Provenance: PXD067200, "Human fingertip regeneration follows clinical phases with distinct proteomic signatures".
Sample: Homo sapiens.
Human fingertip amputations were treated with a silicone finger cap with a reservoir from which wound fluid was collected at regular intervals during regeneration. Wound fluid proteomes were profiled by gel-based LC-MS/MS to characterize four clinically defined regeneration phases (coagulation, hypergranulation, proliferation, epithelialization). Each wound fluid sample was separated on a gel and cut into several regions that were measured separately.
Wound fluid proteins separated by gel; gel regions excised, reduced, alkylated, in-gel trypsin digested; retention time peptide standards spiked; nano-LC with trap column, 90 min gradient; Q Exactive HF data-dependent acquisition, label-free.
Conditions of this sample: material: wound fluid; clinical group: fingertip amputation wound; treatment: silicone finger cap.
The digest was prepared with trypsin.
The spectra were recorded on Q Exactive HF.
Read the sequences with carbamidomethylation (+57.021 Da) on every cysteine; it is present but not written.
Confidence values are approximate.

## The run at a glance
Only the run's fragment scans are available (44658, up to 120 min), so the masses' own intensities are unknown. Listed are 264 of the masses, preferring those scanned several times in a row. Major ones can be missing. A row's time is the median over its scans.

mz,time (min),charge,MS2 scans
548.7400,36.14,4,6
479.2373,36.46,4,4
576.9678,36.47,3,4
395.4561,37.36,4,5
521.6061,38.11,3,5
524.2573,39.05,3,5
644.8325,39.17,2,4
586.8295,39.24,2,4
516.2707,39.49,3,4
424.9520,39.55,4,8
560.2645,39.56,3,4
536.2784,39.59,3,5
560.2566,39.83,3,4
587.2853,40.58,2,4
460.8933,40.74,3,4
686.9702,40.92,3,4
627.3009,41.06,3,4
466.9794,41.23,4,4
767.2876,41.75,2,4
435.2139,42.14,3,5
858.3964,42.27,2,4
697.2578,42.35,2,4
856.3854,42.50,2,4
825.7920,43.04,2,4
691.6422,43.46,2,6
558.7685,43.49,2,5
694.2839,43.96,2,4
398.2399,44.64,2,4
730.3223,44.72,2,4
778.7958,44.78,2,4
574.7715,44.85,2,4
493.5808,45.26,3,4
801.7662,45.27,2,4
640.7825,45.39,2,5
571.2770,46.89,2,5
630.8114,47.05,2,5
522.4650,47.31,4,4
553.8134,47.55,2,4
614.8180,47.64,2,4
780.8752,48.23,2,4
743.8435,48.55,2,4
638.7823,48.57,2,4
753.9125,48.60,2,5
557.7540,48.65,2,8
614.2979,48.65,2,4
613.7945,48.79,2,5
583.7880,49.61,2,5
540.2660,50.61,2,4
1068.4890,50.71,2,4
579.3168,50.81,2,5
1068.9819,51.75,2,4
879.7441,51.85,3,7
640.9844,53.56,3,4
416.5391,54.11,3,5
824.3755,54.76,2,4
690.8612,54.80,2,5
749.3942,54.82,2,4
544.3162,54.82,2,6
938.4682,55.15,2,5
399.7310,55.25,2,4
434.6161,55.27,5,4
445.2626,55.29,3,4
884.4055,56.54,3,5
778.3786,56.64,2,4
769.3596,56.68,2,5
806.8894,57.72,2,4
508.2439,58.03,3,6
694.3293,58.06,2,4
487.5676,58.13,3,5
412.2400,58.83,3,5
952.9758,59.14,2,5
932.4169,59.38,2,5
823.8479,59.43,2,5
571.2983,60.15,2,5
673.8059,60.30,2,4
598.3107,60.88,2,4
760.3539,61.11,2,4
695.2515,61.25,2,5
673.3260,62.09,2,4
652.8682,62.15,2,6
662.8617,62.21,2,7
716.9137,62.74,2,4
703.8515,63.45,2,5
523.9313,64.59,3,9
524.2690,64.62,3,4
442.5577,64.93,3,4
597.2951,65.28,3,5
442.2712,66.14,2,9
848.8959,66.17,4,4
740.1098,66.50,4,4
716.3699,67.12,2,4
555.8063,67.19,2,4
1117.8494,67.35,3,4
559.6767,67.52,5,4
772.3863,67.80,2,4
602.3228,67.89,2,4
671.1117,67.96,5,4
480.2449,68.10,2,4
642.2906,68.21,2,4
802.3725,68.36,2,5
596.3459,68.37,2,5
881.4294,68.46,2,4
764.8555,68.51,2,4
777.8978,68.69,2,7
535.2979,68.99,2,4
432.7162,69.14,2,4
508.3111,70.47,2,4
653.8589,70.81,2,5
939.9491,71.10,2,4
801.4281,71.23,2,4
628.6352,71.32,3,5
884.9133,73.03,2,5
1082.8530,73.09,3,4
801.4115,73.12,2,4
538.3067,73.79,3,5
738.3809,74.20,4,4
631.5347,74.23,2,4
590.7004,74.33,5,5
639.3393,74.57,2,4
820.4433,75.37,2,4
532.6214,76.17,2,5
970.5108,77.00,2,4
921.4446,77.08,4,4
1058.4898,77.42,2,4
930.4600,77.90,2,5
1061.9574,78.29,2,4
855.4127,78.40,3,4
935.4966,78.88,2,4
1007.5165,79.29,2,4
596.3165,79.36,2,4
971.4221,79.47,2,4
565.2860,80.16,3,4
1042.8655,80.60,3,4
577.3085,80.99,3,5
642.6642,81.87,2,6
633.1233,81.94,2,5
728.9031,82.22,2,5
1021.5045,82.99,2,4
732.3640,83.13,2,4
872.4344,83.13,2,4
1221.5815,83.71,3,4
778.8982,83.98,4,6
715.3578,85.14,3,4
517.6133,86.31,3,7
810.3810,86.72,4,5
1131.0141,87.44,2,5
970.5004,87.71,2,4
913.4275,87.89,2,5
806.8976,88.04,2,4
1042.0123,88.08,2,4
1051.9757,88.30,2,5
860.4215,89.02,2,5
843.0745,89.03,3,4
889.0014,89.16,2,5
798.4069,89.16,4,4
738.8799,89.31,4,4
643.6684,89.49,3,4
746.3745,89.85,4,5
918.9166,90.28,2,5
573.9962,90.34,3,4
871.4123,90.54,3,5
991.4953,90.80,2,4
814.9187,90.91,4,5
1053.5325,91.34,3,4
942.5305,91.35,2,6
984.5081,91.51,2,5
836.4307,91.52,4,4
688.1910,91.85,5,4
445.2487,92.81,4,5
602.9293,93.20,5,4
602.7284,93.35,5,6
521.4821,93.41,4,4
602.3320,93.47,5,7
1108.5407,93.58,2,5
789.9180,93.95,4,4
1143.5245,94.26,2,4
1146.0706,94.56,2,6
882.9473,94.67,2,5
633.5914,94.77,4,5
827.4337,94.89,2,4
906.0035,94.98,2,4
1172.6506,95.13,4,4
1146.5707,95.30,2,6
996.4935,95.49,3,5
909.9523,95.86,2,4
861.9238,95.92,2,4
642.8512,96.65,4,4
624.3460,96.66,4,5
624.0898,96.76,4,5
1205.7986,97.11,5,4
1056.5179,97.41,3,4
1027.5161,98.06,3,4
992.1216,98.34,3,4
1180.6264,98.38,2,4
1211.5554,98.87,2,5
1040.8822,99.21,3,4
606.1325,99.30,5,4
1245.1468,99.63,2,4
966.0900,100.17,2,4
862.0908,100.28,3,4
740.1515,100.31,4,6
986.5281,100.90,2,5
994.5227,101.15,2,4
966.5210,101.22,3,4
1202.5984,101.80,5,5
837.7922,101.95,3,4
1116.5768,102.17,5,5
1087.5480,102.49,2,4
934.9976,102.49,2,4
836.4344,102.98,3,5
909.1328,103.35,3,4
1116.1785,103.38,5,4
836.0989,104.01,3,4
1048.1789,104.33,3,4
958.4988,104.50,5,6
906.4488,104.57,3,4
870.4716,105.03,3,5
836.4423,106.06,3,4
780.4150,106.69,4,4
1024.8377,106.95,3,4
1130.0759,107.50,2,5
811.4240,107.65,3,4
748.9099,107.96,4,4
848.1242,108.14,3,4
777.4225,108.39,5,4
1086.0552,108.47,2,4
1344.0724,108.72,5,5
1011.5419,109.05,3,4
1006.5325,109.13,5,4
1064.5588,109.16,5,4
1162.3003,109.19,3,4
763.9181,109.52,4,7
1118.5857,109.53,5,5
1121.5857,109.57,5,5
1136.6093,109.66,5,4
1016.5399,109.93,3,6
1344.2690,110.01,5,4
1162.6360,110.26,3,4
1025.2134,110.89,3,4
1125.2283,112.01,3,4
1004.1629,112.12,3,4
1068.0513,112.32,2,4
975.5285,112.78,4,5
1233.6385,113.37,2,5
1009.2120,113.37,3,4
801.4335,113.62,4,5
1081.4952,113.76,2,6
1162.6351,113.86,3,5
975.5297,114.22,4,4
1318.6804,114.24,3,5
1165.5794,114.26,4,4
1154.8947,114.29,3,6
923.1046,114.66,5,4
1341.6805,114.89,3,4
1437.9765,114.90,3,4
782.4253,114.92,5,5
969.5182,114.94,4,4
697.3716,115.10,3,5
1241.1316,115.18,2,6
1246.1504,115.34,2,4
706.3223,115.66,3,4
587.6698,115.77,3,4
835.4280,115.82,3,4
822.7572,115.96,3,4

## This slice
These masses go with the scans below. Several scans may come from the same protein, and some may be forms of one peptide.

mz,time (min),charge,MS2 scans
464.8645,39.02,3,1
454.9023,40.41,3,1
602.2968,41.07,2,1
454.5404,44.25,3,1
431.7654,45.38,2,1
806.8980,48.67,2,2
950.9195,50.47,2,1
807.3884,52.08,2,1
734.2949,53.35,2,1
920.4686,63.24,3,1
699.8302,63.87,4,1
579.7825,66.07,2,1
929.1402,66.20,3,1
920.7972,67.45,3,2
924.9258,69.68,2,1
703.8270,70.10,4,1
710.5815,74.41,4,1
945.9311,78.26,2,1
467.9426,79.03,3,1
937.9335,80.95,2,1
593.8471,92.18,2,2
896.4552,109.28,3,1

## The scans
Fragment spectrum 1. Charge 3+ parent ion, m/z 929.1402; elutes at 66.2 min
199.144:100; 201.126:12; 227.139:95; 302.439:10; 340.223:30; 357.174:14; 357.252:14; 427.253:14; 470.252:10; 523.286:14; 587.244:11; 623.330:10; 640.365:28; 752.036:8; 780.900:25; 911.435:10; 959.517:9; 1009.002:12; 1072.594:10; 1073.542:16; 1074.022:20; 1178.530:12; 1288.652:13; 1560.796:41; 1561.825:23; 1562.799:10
Ions assigned:
357.252 y3
1560.796 y13
780.900 y13++
1009.002 y18++
1073.542 y19++
227.139 b2
340.223 b3
427.253 b4
640.365 b6
523.286 b5-H2O
623.330 b6-NH3
199.144 a2
Candidate peptides:
  (+26.02)-SLLSNVEGDNAVPMQHNNRPTQPLK [tentative, 40%]

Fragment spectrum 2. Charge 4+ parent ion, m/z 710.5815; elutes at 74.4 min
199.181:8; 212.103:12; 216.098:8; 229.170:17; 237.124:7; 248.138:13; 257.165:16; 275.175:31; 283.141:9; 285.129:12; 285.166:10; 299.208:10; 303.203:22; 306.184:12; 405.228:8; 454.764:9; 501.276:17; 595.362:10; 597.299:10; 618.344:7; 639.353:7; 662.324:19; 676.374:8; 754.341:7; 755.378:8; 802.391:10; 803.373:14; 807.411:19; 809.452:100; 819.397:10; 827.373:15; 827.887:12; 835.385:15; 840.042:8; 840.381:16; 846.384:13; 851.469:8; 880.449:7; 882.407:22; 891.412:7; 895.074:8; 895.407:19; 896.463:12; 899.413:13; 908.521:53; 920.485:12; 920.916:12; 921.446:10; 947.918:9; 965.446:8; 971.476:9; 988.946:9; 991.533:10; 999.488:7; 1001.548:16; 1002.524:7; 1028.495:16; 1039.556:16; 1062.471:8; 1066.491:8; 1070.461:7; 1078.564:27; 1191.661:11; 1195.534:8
Ions assigned: nothing assigned
Candidate peptides: no confident match

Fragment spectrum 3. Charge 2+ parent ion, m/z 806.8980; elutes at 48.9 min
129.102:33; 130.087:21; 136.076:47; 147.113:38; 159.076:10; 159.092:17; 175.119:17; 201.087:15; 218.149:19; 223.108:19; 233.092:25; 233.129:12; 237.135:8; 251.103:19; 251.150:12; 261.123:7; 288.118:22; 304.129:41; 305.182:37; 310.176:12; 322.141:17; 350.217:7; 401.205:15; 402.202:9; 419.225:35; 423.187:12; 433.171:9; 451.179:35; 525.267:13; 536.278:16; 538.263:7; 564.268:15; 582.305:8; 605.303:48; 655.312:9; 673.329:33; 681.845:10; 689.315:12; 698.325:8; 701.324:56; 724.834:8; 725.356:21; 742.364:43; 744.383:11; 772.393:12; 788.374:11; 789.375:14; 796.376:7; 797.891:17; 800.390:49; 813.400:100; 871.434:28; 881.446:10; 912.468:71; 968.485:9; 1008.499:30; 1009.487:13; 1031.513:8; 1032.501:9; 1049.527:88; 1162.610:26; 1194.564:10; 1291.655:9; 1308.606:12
Ions assigned:
147.113 y1
218.149 y2
305.182 y3
419.225 y4
605.303 y5
742.364 y6
813.400 y7
912.468 y8
1049.527 y9
525.267 y9++
1162.610 y10
1291.655 y11
681.845 y12++
725.356 y13++
251.103 b2
322.141 b3
451.179 b4
564.268 b5
701.324 b6
800.390 b7
871.434 b8
1008.499 b9
1194.564 b10
1308.606 b11
698.325 b12++
129.102 y1-H2O
130.087 y1-NH3
402.202 y4-NH3
796.376 y7-NH3
1031.513 y9-H2O
1032.501 y9-NH3
673.329 y12-NH3++
233.092 b2-H2O
304.129 b3-H2O
433.171 b4-H2O
689.315 b12-H2O++
724.834 b13-H2O++
223.108 a2
423.187 a4
772.393 a7
797.891 prec-H2O++
159.076 int(SA)
201.087 int(AE)
237.135 int(HV)
251.150 int(LH)
288.118 int(SAE)
350.217 int(LHV)
401.205 int(SAEL)
136.076 imm(Y)
159.092 imm(W)
Candidate peptides:
  YSAELHVAHWNSAK [confident, 99%]

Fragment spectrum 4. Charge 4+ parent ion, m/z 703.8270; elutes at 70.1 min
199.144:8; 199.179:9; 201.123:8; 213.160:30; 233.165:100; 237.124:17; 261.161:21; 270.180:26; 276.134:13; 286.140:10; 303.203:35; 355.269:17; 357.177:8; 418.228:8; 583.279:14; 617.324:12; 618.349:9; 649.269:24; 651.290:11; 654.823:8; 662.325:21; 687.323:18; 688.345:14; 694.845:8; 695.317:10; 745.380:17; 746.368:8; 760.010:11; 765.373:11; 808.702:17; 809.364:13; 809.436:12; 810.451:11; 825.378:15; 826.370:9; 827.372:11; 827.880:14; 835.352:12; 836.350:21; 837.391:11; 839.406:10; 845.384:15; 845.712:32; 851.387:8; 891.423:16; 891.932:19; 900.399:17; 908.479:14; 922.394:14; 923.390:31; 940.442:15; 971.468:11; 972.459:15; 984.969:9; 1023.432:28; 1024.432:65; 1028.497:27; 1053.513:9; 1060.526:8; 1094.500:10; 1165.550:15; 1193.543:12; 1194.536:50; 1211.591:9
Ions assigned:
303.203 y3
418.228 y4
618.349 y6
971.468 y9
1028.497 y10
1165.550 y11
583.279 y11++
827.372 y16++
808.702 y21+++
851.387 y22+++
900.399 y23+++
261.161 b2
940.442 b7-NH3
233.165 a2
827.880 y16++ isotope
Candidate peptides:
  LFQFHFHW(+15.99)GSTNEHGSEHTVDGVK [doubtful, 30%]
  LFQFH(+15.99)FHWGSTNEHGSEHTVDGVK [doubtful, 5%]
  LFQFHFH(+15.99)WGSTNEHGSEHTVDGVK [doubtful, 5%]
Localization is not certain.

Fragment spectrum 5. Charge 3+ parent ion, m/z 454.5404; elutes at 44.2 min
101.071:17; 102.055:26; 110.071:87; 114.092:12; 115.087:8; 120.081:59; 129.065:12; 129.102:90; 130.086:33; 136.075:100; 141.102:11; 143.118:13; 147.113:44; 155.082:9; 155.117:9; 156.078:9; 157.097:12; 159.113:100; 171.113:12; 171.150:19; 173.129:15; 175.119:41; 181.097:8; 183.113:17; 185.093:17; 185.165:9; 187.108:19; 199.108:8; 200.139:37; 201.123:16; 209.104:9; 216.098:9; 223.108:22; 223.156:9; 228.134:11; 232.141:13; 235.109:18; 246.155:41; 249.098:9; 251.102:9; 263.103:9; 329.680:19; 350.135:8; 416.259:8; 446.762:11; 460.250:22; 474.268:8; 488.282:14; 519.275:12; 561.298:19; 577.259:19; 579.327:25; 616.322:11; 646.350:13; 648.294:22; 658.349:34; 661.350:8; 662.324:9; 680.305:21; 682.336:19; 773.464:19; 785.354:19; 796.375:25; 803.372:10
Ions assigned:
175.119 y1
246.155 y2
181.097 y3++
648.294 y6
187.108 b2
577.259 b5
785.354 b7
159.113 a2
101.071 imm(Q)
102.055 imm(E)
110.071 imm(H)
120.081 imm(F)
Candidate peptides:
  SVDFQHASEDAR [confident, 99%]

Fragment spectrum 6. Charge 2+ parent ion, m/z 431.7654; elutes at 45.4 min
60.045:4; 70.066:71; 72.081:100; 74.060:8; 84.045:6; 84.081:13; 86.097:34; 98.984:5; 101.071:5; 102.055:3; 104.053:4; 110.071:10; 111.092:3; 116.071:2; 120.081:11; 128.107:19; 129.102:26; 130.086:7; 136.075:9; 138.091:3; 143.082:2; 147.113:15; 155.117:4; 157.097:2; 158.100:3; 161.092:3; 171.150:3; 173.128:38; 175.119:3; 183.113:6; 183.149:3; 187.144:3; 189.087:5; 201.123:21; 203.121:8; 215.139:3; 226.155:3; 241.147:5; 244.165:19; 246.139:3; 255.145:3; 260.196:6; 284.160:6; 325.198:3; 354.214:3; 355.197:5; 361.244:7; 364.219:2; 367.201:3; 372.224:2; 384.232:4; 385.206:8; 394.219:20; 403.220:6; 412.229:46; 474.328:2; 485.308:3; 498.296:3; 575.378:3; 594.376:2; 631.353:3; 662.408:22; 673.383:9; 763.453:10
Ions assigned:
147.113 y1
260.196 y2
361.244 y3
474.328 y4
575.378 y5
662.408 y6
763.453 y7
201.123 b2
129.102 y1-H2O
130.086 y1-NH3
183.113 b2-H2O
173.128 a2
161.092 int(TS-CO)
187.144 int(TL-CO)
189.087 int(TS)
215.139 int(TL)
403.220 int(TSTL)
60.045 imm(S)
72.081 imm(V)
74.060 imm(T)
84.081 imm(K-NH3)
86.097 imm(L/I)
Candidate peptides:
  VTSTLTIK [confident, 99%]
Probable second peptide in the scan: RPASPISTIQPK (3+), giving y2 244.165, b3 325.198, y3 372.224, b4 412.229, y4 485.308, y6 673.383

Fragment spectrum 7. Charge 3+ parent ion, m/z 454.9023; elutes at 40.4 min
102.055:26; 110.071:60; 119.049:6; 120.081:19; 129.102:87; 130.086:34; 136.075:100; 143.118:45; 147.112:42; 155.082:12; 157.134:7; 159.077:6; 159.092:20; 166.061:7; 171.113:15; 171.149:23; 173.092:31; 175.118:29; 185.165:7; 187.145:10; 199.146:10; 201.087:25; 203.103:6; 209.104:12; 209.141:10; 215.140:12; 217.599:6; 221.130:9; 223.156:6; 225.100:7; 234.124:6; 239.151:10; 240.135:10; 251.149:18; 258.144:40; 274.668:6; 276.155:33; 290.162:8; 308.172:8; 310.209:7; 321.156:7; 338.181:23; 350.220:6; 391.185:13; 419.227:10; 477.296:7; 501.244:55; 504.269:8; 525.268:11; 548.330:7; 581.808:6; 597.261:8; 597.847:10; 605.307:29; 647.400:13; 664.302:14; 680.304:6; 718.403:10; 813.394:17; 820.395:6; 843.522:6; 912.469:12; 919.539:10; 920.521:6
Against scan 3, this peptide measures about 250.10 Da lighter. Shared peaks include scan 3's y1, y4, y5, y7, y8 and y9++. Shifted by that mass: that scan's b4 to 201.087 (b2 here).
Ions assigned:
147.112 y1
419.227 y4
605.307 y5
813.394 y7
912.469 y8
525.268 y9++
581.808 y10++
201.087 b2
129.102 y1-H2O
130.086 y1-NH3
173.092 a2
308.172 int(HVA)
350.220 int(LHV)
102.055 imm(E)
110.071 imm(H)
159.092 imm(W)
Candidate peptides:
  AELHVAHWNSAK [confident, 99%]

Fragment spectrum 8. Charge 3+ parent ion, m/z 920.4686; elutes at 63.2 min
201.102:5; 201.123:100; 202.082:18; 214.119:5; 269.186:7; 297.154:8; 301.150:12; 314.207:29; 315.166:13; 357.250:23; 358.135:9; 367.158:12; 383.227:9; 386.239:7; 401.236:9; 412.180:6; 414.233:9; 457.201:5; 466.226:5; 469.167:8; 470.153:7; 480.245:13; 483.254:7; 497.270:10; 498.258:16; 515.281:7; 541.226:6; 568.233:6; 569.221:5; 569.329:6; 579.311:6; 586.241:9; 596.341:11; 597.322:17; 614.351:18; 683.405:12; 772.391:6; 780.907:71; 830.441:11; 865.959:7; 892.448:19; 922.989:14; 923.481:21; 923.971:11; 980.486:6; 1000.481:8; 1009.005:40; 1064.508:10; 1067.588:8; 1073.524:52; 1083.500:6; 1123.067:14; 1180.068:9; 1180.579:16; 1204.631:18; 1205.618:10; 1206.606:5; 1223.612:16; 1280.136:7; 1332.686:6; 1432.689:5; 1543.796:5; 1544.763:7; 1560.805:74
Ions assigned:
357.250 y3
683.405 y6
1067.588 y9
1560.805 y13
780.907 y13++
830.441 y14++
865.959 y15++
922.989 y16++
980.486 y17++
1009.005 y18++
1073.524 y19++
1123.067 y20++
1280.136 y23++
201.123 b2
314.207 b3
401.236 b4
515.281 b5
614.351 b6
569.329 y5-NH3
772.391 y13-NH3++
1000.481 y18-NH3++
383.227 b4-H2O
497.270 b5-H2O
498.258 b5-NH3
596.341 b6-H2O
597.322 b6-NH3
1083.500 b11-NH3
202.082 int(SN)
214.119 int(NV)
297.154 int(LSN-H2O)
301.150 int(SNV)
315.166 int(LSN)
358.135 int(GDNA)
414.233 int(LSNV)
Candidate peptides:
  SLLSNVEGDNAVPMQHNNRPTQPLK [confident, 99%]

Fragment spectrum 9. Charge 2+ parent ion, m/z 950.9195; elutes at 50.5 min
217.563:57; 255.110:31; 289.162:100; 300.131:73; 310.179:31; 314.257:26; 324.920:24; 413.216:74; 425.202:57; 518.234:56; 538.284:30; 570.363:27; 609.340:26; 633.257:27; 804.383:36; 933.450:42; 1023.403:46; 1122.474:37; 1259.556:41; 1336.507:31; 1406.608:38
Ions assigned:
289.162 y2
518.234 y4
633.257 y5
1023.403 y8
1122.474 y9
1259.556 y10
1406.608 y11
Candidate peptides:
  NVGHSFHVNFEDNDNR [fairly confident, 90%]

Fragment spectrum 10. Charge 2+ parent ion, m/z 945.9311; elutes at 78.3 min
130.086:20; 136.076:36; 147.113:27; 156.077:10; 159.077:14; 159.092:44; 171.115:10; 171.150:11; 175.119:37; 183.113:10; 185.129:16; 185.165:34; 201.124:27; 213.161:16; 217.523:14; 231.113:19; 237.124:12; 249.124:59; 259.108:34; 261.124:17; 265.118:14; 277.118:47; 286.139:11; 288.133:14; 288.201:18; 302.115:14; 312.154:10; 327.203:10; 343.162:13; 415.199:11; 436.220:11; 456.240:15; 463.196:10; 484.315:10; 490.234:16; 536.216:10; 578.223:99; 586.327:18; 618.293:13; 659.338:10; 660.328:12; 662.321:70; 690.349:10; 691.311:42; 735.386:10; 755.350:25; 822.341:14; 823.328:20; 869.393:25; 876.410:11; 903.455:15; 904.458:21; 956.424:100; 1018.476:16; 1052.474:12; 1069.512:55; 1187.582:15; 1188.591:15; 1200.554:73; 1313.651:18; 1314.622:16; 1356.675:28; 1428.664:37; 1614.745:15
Ions assigned:
175.119 y1
490.234 y4
618.293 y5
755.350 y6
869.393 y7
956.424 y8
1069.512 y9
1200.554 y10
1313.651 y11
1428.664 y12
1614.745 y13
277.118 b2
463.196 b3
578.223 b4
691.311 b5
822.341 b6
1052.474 y9-NH3
259.108 b2-H2O
249.124 a2
183.113 int(IS-H2O)
201.124 int(IS)
302.115 int(WD)
415.199 int(WDI)
136.076 imm(Y)
159.092 imm(W)
Candidate peptides:
  (+42.01)-AYWDIMISNHQNSNR [fairly confident, 90%]

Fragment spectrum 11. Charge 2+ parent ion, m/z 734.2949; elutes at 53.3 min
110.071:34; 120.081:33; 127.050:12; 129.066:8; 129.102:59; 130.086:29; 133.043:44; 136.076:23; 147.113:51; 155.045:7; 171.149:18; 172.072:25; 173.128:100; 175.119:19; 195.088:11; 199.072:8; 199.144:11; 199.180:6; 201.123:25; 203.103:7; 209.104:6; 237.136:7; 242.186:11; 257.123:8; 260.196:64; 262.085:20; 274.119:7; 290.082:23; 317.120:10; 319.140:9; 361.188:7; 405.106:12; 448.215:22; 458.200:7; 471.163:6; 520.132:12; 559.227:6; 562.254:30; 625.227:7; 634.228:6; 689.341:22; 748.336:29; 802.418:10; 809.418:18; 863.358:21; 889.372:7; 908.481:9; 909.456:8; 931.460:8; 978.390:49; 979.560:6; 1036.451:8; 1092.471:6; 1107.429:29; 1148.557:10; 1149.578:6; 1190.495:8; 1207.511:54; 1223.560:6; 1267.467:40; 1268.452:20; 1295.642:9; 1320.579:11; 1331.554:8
Ions assigned:
175.119 y1
361.188 y3
448.215 y4
562.254 y5
748.336 y6
863.358 y7
978.390 y8
1107.429 y9
1267.467 y10
634.228 y10++
201.123 b2
625.227 y10-H2O++
173.128 a2
405.106 int(CED)
520.132 int(CEDD)
133.043 imm(C(cam))
Candidate peptides:
  SICEDDWNSGER [confident, 99%]

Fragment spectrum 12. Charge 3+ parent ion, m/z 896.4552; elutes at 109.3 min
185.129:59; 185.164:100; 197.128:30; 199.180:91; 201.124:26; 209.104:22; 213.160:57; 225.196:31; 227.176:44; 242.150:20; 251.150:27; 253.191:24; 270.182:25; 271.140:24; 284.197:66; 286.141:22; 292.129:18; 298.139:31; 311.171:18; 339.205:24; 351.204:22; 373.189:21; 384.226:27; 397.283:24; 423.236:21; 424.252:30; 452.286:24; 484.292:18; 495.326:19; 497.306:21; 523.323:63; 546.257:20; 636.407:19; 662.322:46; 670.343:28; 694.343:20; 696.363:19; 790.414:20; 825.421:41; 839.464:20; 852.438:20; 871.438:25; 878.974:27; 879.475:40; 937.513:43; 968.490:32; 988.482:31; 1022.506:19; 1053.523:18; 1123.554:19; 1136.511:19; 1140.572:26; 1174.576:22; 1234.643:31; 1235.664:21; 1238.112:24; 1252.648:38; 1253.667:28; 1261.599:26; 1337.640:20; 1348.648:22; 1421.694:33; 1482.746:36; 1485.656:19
Ions assigned:
825.421 y7
988.482 y8
1174.576 y9
1261.599 y10
1348.648 y11
1022.506 y17++
213.160 b2
185.164 a2
Candidate peptides:
  VLPGFENILFAHSSWYTYAAMLR selected as M+1 [fairly confident, 90%]

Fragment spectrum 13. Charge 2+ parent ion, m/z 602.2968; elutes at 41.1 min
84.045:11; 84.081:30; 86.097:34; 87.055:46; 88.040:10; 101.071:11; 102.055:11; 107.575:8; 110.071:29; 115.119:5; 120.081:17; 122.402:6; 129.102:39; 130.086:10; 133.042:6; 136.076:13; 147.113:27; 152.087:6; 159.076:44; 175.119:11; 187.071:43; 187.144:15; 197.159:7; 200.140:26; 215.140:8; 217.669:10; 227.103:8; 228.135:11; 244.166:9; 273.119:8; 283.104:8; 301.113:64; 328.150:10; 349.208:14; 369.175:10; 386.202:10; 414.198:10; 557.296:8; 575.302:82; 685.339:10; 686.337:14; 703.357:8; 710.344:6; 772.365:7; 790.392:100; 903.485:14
Ions assigned:
147.113 y1
349.208 y3
575.302 y5
703.357 y6
790.392 y7
187.071 b2
301.113 b3
414.198 b4
129.102 y1-H2O
130.086 y1-NH3
557.296 y5-H2O
686.337 y6-NH3
283.104 b3-H2O
88.040 a1
159.076 a2
273.119 a3
386.202 a4
200.140 int(NI-CO)
227.103 int(PE)
228.135 int(NI)
328.150 int(PET)
84.045 imm(E-H2O)
84.081 imm(K-NH3)
86.097 imm(L/I)
87.055 imm(N)
101.071 imm(Q)
102.055 imm(E)
Candidate peptides:
  DANISQPETTK [confident, 99%]

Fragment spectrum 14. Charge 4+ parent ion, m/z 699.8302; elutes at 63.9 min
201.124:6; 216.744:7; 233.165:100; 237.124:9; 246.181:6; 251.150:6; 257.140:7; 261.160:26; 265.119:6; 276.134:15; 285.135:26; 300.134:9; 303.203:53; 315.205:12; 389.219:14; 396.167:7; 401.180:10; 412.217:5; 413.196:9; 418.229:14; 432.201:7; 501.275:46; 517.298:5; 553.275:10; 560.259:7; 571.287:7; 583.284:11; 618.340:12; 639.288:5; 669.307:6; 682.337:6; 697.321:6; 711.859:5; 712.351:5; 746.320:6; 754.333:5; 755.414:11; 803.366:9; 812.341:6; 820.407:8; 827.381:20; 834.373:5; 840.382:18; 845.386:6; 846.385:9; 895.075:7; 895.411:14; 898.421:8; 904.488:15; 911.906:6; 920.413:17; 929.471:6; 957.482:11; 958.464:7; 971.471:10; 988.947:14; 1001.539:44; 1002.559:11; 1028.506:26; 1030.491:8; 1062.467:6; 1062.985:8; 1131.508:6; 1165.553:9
Ions assigned:
246.181 y2
303.203 y3
418.229 y4
517.298 y5
618.340 y6
755.414 y7
971.471 y9
1028.506 y10
1165.553 y11
583.284 y11++
432.201 y12+++
827.381 y16++
920.413 y17++
988.947 y18++
1062.467 y19++
754.333 y20+++
803.366 y21+++
895.075 y23+++
261.160 b2
389.219 b3
820.407 b6
957.482 b7
639.288 y12-NH3++
911.906 y17-NH3++
1131.508 b19-H2O++
233.165 a2
201.124 int(TV)
257.140 int(FH-CO)
276.134 int(FQ)
285.135 int(FH)
413.196 int(QFH)
560.259 int(FQFH)
895.411 y23+++ isotope
Candidate peptides:
  LFQFHFHWGSTNEHGSEHTVDGVK [confident, 99%]

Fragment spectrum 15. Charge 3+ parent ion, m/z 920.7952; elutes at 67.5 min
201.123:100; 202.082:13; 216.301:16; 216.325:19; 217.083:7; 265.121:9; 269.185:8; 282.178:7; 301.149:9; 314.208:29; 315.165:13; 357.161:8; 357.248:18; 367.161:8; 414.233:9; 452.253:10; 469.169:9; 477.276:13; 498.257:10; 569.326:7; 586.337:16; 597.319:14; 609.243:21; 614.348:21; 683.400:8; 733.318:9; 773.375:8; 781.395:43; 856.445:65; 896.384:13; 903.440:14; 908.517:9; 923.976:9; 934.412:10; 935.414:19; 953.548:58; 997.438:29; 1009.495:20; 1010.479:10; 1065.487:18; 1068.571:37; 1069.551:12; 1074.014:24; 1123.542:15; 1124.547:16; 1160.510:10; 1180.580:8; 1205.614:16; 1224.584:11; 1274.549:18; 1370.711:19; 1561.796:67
Against scan 8, this peptide measures about 0.98 Da heavier. Recurring here: that scan's b2, b3, b6, y3 and y6. Shifted by that mass, divided by the ion's charge: that scan's y9 to 1068.571, y13 to 1561.796, y13++ to 781.395, y18++ to 1009.495, y19++ to 1074.014.
Ions assigned:
357.248 y3
683.400 y6
953.548 y8
477.276 y8++
1068.571 y9
1561.796 y13
781.395 y13++
1009.495 y18++
1074.014 y19++
1123.542 y20++
1180.580 y21++
201.123 b2
314.208 b3
614.348 b6
569.326 y5-NH3
1065.487 y19-NH3++
498.257 b5-NH3
597.319 b6-NH3
202.082 int(SN)
301.149 int(SNV)
315.165 int(LSN)
414.233 int(LSNV)
609.243 int(PMQHN(+0.98))
Candidate peptides:
  SLLSNVEGDNAVPMQHN(+0.98)NRPTQPLK [fairly confident, 90%]

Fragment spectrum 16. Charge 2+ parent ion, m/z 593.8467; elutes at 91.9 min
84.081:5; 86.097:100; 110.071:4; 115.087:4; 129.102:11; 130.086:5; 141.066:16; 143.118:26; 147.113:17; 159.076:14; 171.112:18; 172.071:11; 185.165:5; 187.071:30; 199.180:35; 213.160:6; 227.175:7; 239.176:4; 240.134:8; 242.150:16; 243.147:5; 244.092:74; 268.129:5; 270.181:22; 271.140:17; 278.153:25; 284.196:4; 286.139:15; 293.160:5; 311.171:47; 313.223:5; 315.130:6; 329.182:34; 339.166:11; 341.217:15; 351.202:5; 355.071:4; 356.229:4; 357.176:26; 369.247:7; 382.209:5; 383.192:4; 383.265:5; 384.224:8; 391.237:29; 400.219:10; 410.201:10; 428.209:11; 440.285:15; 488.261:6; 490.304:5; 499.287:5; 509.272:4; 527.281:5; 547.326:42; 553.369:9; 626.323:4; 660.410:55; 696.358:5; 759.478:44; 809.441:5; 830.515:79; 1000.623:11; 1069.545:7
Ions assigned:
147.113 y1
278.153 y2
391.237 y3
490.304 y4
547.326 y5
660.410 y6
759.478 y7
830.515 y8
1000.623 y10
187.071 b2
244.092 b3
357.176 b4
428.209 b5
527.281 b6
129.102 y1-H2O
130.086 y1-NH3
339.166 b4-H2O
410.201 b5-H2O
509.272 b6-H2O
159.076 a2
329.182 a4
400.219 a5
499.287 a6
143.118 int(GL-CO)
171.112 int(GL)
185.165 int(VI-CO)
213.160 int(VI)
242.150 int(GLA)
270.181 int(VIG)
284.196 int(LAV)
286.139 int(DGL)
341.217 int(GLAV)
369.247 int(VIGV)
383.265 int(IGVL)
84.081 imm(K-NH3)
86.097 imm(L/I)
Candidate peptides:
  ADGLAVIGVLMK [confident, 99%]

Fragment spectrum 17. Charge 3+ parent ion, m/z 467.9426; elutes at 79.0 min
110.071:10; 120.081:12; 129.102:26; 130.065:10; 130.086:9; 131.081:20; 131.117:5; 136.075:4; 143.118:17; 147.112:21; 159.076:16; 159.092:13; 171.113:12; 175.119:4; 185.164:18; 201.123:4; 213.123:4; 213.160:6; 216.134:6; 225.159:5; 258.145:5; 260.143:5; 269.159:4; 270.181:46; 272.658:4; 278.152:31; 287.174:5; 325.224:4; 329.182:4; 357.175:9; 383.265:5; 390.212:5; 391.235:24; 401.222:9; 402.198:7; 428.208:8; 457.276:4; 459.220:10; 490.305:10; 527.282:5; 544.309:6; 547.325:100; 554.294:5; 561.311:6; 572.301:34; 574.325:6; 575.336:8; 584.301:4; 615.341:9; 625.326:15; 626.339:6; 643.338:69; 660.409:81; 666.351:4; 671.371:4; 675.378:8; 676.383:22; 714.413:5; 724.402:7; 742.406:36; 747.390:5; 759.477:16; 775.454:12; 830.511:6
Against scan 16, this peptide measures about 215.13 Da heavier. The peaks in common include scan 16's y1, y2, y3, y4, y5, y6, y7 and y8. Shifted by that mass: that scan's b2 to 402.198 (b4 here), b3 to 459.220 (b5 here), b4 to 572.301 (b6 here), b5 to 643.338 (b7 here), b6 to 742.406 (b8 here).
Ions assigned:
147.112 y1
278.152 y2
391.235 y3
490.305 y4
547.325 y5
660.409 y6
759.477 y7
830.511 y8
216.134 b2
287.174 b3
402.198 b4
459.220 b5
572.301 b6
643.338 b7
742.406 b8
129.102 y1-H2O
130.086 y1-NH3
260.143 y2-H2O
269.159 b3-H2O
554.294 b6-H2O
625.326 b7-H2O
724.402 b8-H2O
544.309 a6
615.341 a7
714.413 a8
143.118 int(GL-CO)
171.113 int(GL)
185.164 int(VI-CO)
213.160 int(VI)
270.181 int(VIG)
357.175 int(ADGL)
383.265 int(IGVL)
401.222 int(GVLM)
Candidate peptides:
  SKADGLAVIGVLMK [confident, 99%]

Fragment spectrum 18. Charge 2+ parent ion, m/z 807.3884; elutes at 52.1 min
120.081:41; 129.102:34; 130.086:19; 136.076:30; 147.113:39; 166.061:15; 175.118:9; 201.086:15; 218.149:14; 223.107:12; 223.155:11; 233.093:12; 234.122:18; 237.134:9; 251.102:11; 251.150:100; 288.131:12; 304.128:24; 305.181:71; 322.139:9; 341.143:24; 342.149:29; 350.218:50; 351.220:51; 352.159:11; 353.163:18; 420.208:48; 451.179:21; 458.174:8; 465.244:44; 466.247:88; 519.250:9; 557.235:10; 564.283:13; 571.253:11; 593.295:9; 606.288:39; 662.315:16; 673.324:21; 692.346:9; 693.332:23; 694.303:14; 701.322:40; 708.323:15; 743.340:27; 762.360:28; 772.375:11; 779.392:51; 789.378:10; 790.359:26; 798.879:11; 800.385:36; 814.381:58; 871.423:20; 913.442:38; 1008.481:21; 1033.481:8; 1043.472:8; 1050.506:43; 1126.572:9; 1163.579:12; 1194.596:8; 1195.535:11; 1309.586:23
Relative to scan 3, the neutral mass is about 0.98 Da heavier. The peaks in common include that scan's b4, b6, b7, b8, b9, y1, y2 and y3. Shifted by that mass: scan 3's b11 to 1309.586, y4 to 420.208, y5 to 606.288, y6 to 743.340, y7 to 814.381.
Ions assigned:
147.113 y1
218.149 y2
305.181 y3
420.208 y4
606.288 y5
743.340 y6
814.381 y7
913.442 y8
1050.506 y9
1163.579 y10
251.102 b2
322.139 b3
451.179 b4
701.322 b6
800.385 b7
871.423 b8
1008.481 b9
1309.586 b11
129.102 y1-H2O
130.086 y1-NH3
1033.481 y9-NH3
673.324 y12-H2O++
233.093 b2-H2O
304.128 b3-H2O
223.107 a2
798.879 prec-NH3++
201.086 int(AE)
223.155 int(LH-CO)
237.134 int(HV)
251.150 int(LH)
350.218 int(LHV)
136.076 imm(Y)
Candidate peptides:
  YSAELHVAHWN(+0.98)SAK [confident, 99%]

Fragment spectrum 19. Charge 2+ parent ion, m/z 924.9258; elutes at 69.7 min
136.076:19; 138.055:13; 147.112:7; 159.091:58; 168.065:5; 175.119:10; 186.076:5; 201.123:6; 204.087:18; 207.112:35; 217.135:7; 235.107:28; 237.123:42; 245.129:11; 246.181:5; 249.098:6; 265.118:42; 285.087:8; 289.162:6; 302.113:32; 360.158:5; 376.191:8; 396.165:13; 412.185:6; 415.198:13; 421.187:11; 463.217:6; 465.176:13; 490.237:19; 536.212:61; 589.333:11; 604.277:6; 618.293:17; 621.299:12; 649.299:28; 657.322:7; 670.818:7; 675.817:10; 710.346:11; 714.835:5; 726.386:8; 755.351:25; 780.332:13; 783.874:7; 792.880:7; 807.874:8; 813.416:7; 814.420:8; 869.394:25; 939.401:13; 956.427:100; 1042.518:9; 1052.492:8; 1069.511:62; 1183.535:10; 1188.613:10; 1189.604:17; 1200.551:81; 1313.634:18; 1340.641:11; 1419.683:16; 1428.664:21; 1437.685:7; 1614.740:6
Relative to scan 10, the neutral mass is about 42.01 Da lighter. Recurring here: that scan's y6, y7, y8, y9, y10, y11, y12 and y13. Moved by the same mass: scan 10's b2 to 235.107, b3 to 421.187, b4 to 536.212, b5 to 649.299, b6 to 780.332.
Ions assigned:
175.119 y1
289.162 y2
376.191 y3
490.237 y4
618.293 y5
755.351 y6
869.394 y7
956.427 y8
1069.511 y9
1200.551 y10
1313.634 y11
657.322 y11++
1428.664 y12
714.835 y12++
1614.740 y13
807.874 y13++
235.107 b2
421.187 b3
536.212 b4
649.299 b5
780.332 b6
939.401 y8-NH3
1052.492 y9-NH3
1183.535 y10-NH3
207.112 a2
621.299 a5
201.123 int(IS)
217.135 int(IM-CO)
245.129 int(IM)
302.113 int(WD)
360.158 int(DIM)
415.198 int(WDI)
465.176 int(YWD)
136.076 imm(Y)
159.091 imm(W)
Candidate peptides:
  AYWDIMISNHQNSNR [confident, 99%]

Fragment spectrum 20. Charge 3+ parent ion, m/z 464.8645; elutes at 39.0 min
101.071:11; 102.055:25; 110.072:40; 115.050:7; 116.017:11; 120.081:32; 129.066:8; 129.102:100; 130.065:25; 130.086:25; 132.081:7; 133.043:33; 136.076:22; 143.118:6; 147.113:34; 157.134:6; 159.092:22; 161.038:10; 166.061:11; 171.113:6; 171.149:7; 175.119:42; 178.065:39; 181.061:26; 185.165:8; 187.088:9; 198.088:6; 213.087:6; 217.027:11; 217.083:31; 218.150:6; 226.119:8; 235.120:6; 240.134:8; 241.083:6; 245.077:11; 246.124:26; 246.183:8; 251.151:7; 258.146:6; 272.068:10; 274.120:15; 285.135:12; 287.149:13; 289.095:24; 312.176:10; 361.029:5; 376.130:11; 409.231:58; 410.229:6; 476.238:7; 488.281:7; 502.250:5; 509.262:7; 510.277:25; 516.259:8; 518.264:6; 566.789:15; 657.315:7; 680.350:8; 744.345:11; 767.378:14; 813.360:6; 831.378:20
Ions assigned:
175.119 y1
312.176 y2
409.231 y3
510.277 y4
657.315 y5
744.345 y6
831.378 y7
289.095 b2
376.130 b3
680.350 y6-CH4SO
767.378 y7-CH4SO
813.360 y7-H2O
272.068 b2-NH3
133.043 a1
101.071 imm(Q)
110.072 imm(H)
159.092 imm(W)
Candidate peptides:
  CQSWSSM(+15.99)TPHR [confident, 99%]

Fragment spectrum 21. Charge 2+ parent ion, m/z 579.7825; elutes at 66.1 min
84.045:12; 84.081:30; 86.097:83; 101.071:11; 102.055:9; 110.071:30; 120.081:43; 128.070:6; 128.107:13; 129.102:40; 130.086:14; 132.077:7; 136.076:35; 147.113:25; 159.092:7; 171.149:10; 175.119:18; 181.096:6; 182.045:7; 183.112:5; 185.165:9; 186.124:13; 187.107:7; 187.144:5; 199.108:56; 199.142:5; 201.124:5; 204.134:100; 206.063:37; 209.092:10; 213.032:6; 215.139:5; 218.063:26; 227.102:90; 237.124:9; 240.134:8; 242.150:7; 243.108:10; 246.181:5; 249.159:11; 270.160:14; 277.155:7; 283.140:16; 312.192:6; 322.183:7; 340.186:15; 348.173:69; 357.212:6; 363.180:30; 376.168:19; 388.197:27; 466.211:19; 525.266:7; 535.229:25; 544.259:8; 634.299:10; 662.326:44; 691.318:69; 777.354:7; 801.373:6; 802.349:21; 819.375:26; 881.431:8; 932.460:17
Ions assigned:
175.119 y1
363.180 y3
535.229 y5
634.299 y6
691.318 y7
819.375 y8
932.460 y9
227.102 b2
340.186 b3
525.266 b5
801.373 y8-H2O
802.349 y8-NH3
209.092 b2-H2O
128.070 a1
199.108 a2
312.192 a3
84.045 imm(E-H2O)
86.097 imm(L/I)
101.071 imm(Q)
102.055 imm(E)
Candidate peptides:
  (+26.02)-EALQGVGDMGR [fairly confident, 85%]

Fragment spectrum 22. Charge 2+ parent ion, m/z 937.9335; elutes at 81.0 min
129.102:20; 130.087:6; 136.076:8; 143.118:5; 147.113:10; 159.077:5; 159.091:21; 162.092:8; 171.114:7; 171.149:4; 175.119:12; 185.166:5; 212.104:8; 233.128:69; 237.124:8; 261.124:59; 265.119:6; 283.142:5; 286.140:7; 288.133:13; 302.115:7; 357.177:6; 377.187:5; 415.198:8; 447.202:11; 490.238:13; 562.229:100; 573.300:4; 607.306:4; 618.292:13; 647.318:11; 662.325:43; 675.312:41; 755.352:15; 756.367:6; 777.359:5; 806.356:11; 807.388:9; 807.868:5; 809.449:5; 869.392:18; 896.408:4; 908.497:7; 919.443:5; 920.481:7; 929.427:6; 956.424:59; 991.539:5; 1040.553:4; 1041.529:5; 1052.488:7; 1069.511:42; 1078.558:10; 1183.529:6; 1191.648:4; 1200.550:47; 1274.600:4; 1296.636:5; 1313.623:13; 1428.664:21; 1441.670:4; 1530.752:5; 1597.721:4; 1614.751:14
Compared with scan 19, the neutral mass is about 26.02 Da heavier. Shared peaks include that scan's y7, y8, y9, y10, y11, y12, y13 and y13++. Moved by the same mass: scan 19's b2 to 261.124, b3 to 447.202, b4 to 562.229, b5 to 675.312, b6 to 806.356.
Ions assigned:
175.119 y1
490.238 y4
618.292 y5
755.352 y6
869.392 y7
956.424 y8
1069.511 y9
1200.550 y10
1313.623 y11
1428.664 y12
1614.751 y13
807.868 y13++
261.124 b2
447.202 b3
562.229 b4
675.312 b5
806.356 b6
919.443 b7
1052.488 y9-NH3
1183.529 y10-NH3
1597.721 y13-NH3
233.128 a2
647.318 a5
929.427 prec-NH3++
302.115 int(WD)
415.198 int(WDI)
136.076 imm(Y)
159.091 imm(W)
Candidate peptides:
  (+26.02)-AYWDIMISNHQNSNR [fairly confident, 85%]

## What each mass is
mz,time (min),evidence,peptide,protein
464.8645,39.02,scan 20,CQSWSSM(+15.99)TPHR,PLG (or a close relative)
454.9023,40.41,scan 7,AELHVAHWNSAK,CA1
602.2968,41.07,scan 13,DANISQPETTK,APOF
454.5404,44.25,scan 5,SVDFQHASEDAR,SERPINB1
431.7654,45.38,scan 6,VTSTLTIK,IGHM (or a close relative)
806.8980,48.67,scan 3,YSAELHVAHWNSAK,CA1
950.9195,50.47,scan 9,NVGHSFHVNFEDNDNR,CA1
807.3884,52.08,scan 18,YSAELHVAHWN(+0.98)SAK,CA1
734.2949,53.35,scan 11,SICEDDWNSGER,IGHM
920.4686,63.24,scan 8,SLLSNVEGDNAVPMQHNNRPTQPLK,CA1
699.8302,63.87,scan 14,LFQFHFHWGSTNEHGSEHTVDGVK,CA1
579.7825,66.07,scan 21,(+26.02)-EALQGVGDMGR,SAA4
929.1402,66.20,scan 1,(+26.02)-SLLSNVEGDNAVPMQHNNRPTQPLK (only a guess),"CA1, if the peptide is right"
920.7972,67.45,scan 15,SLLSNVEGDNAVPMQHN(+0.98)NRPTQPLK,CA1
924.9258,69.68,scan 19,AYWDIMISNHQNSNR,SAA4
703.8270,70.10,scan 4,LFQFHFHW(+15.99)GSTNEHGSEHTVDGVK (only a guess),"CA1, if the peptide is right"
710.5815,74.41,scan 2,unassigned,-
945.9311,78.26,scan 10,(+42.01)-AYWDIMISNHQNSNR,SAA4
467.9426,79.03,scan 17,SKADGLAVIGVLMK,CA1
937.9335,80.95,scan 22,(+26.02)-AYWDIMISNHQNSNR,SAA4
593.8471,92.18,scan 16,ADGLAVIGVLMK,CA1
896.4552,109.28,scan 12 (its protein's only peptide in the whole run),VLPGFENILFAHSSWYTYAAMLR selected as M+1,PLBD1 (rests on one peptide)

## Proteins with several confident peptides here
- Scans 3, 7, 8, 9, 14, 15, 16, 17 and 18: 7 peptides of Carbonic anhydrase 1 (CA1, P00915). These scans cover residues 62-77, 91-128, 137-150 and 229-253 of its 261 residues. Scans 1 and 4 may belong here too.
- Scans 6 and 11: 2 peptides of Immunoglobulin heavy constant mu (IGHM, P01871). These scans cover residues 178-185 and 289-300 of its 474 residues. 1 of the peptides could also come from a close relative.
- Scans 10, 19, 21 and 22: 2 peptides of Serum amyloid A-4 protein (SAA4, P35542). These scans cover residues 27-52 of its 130 residues.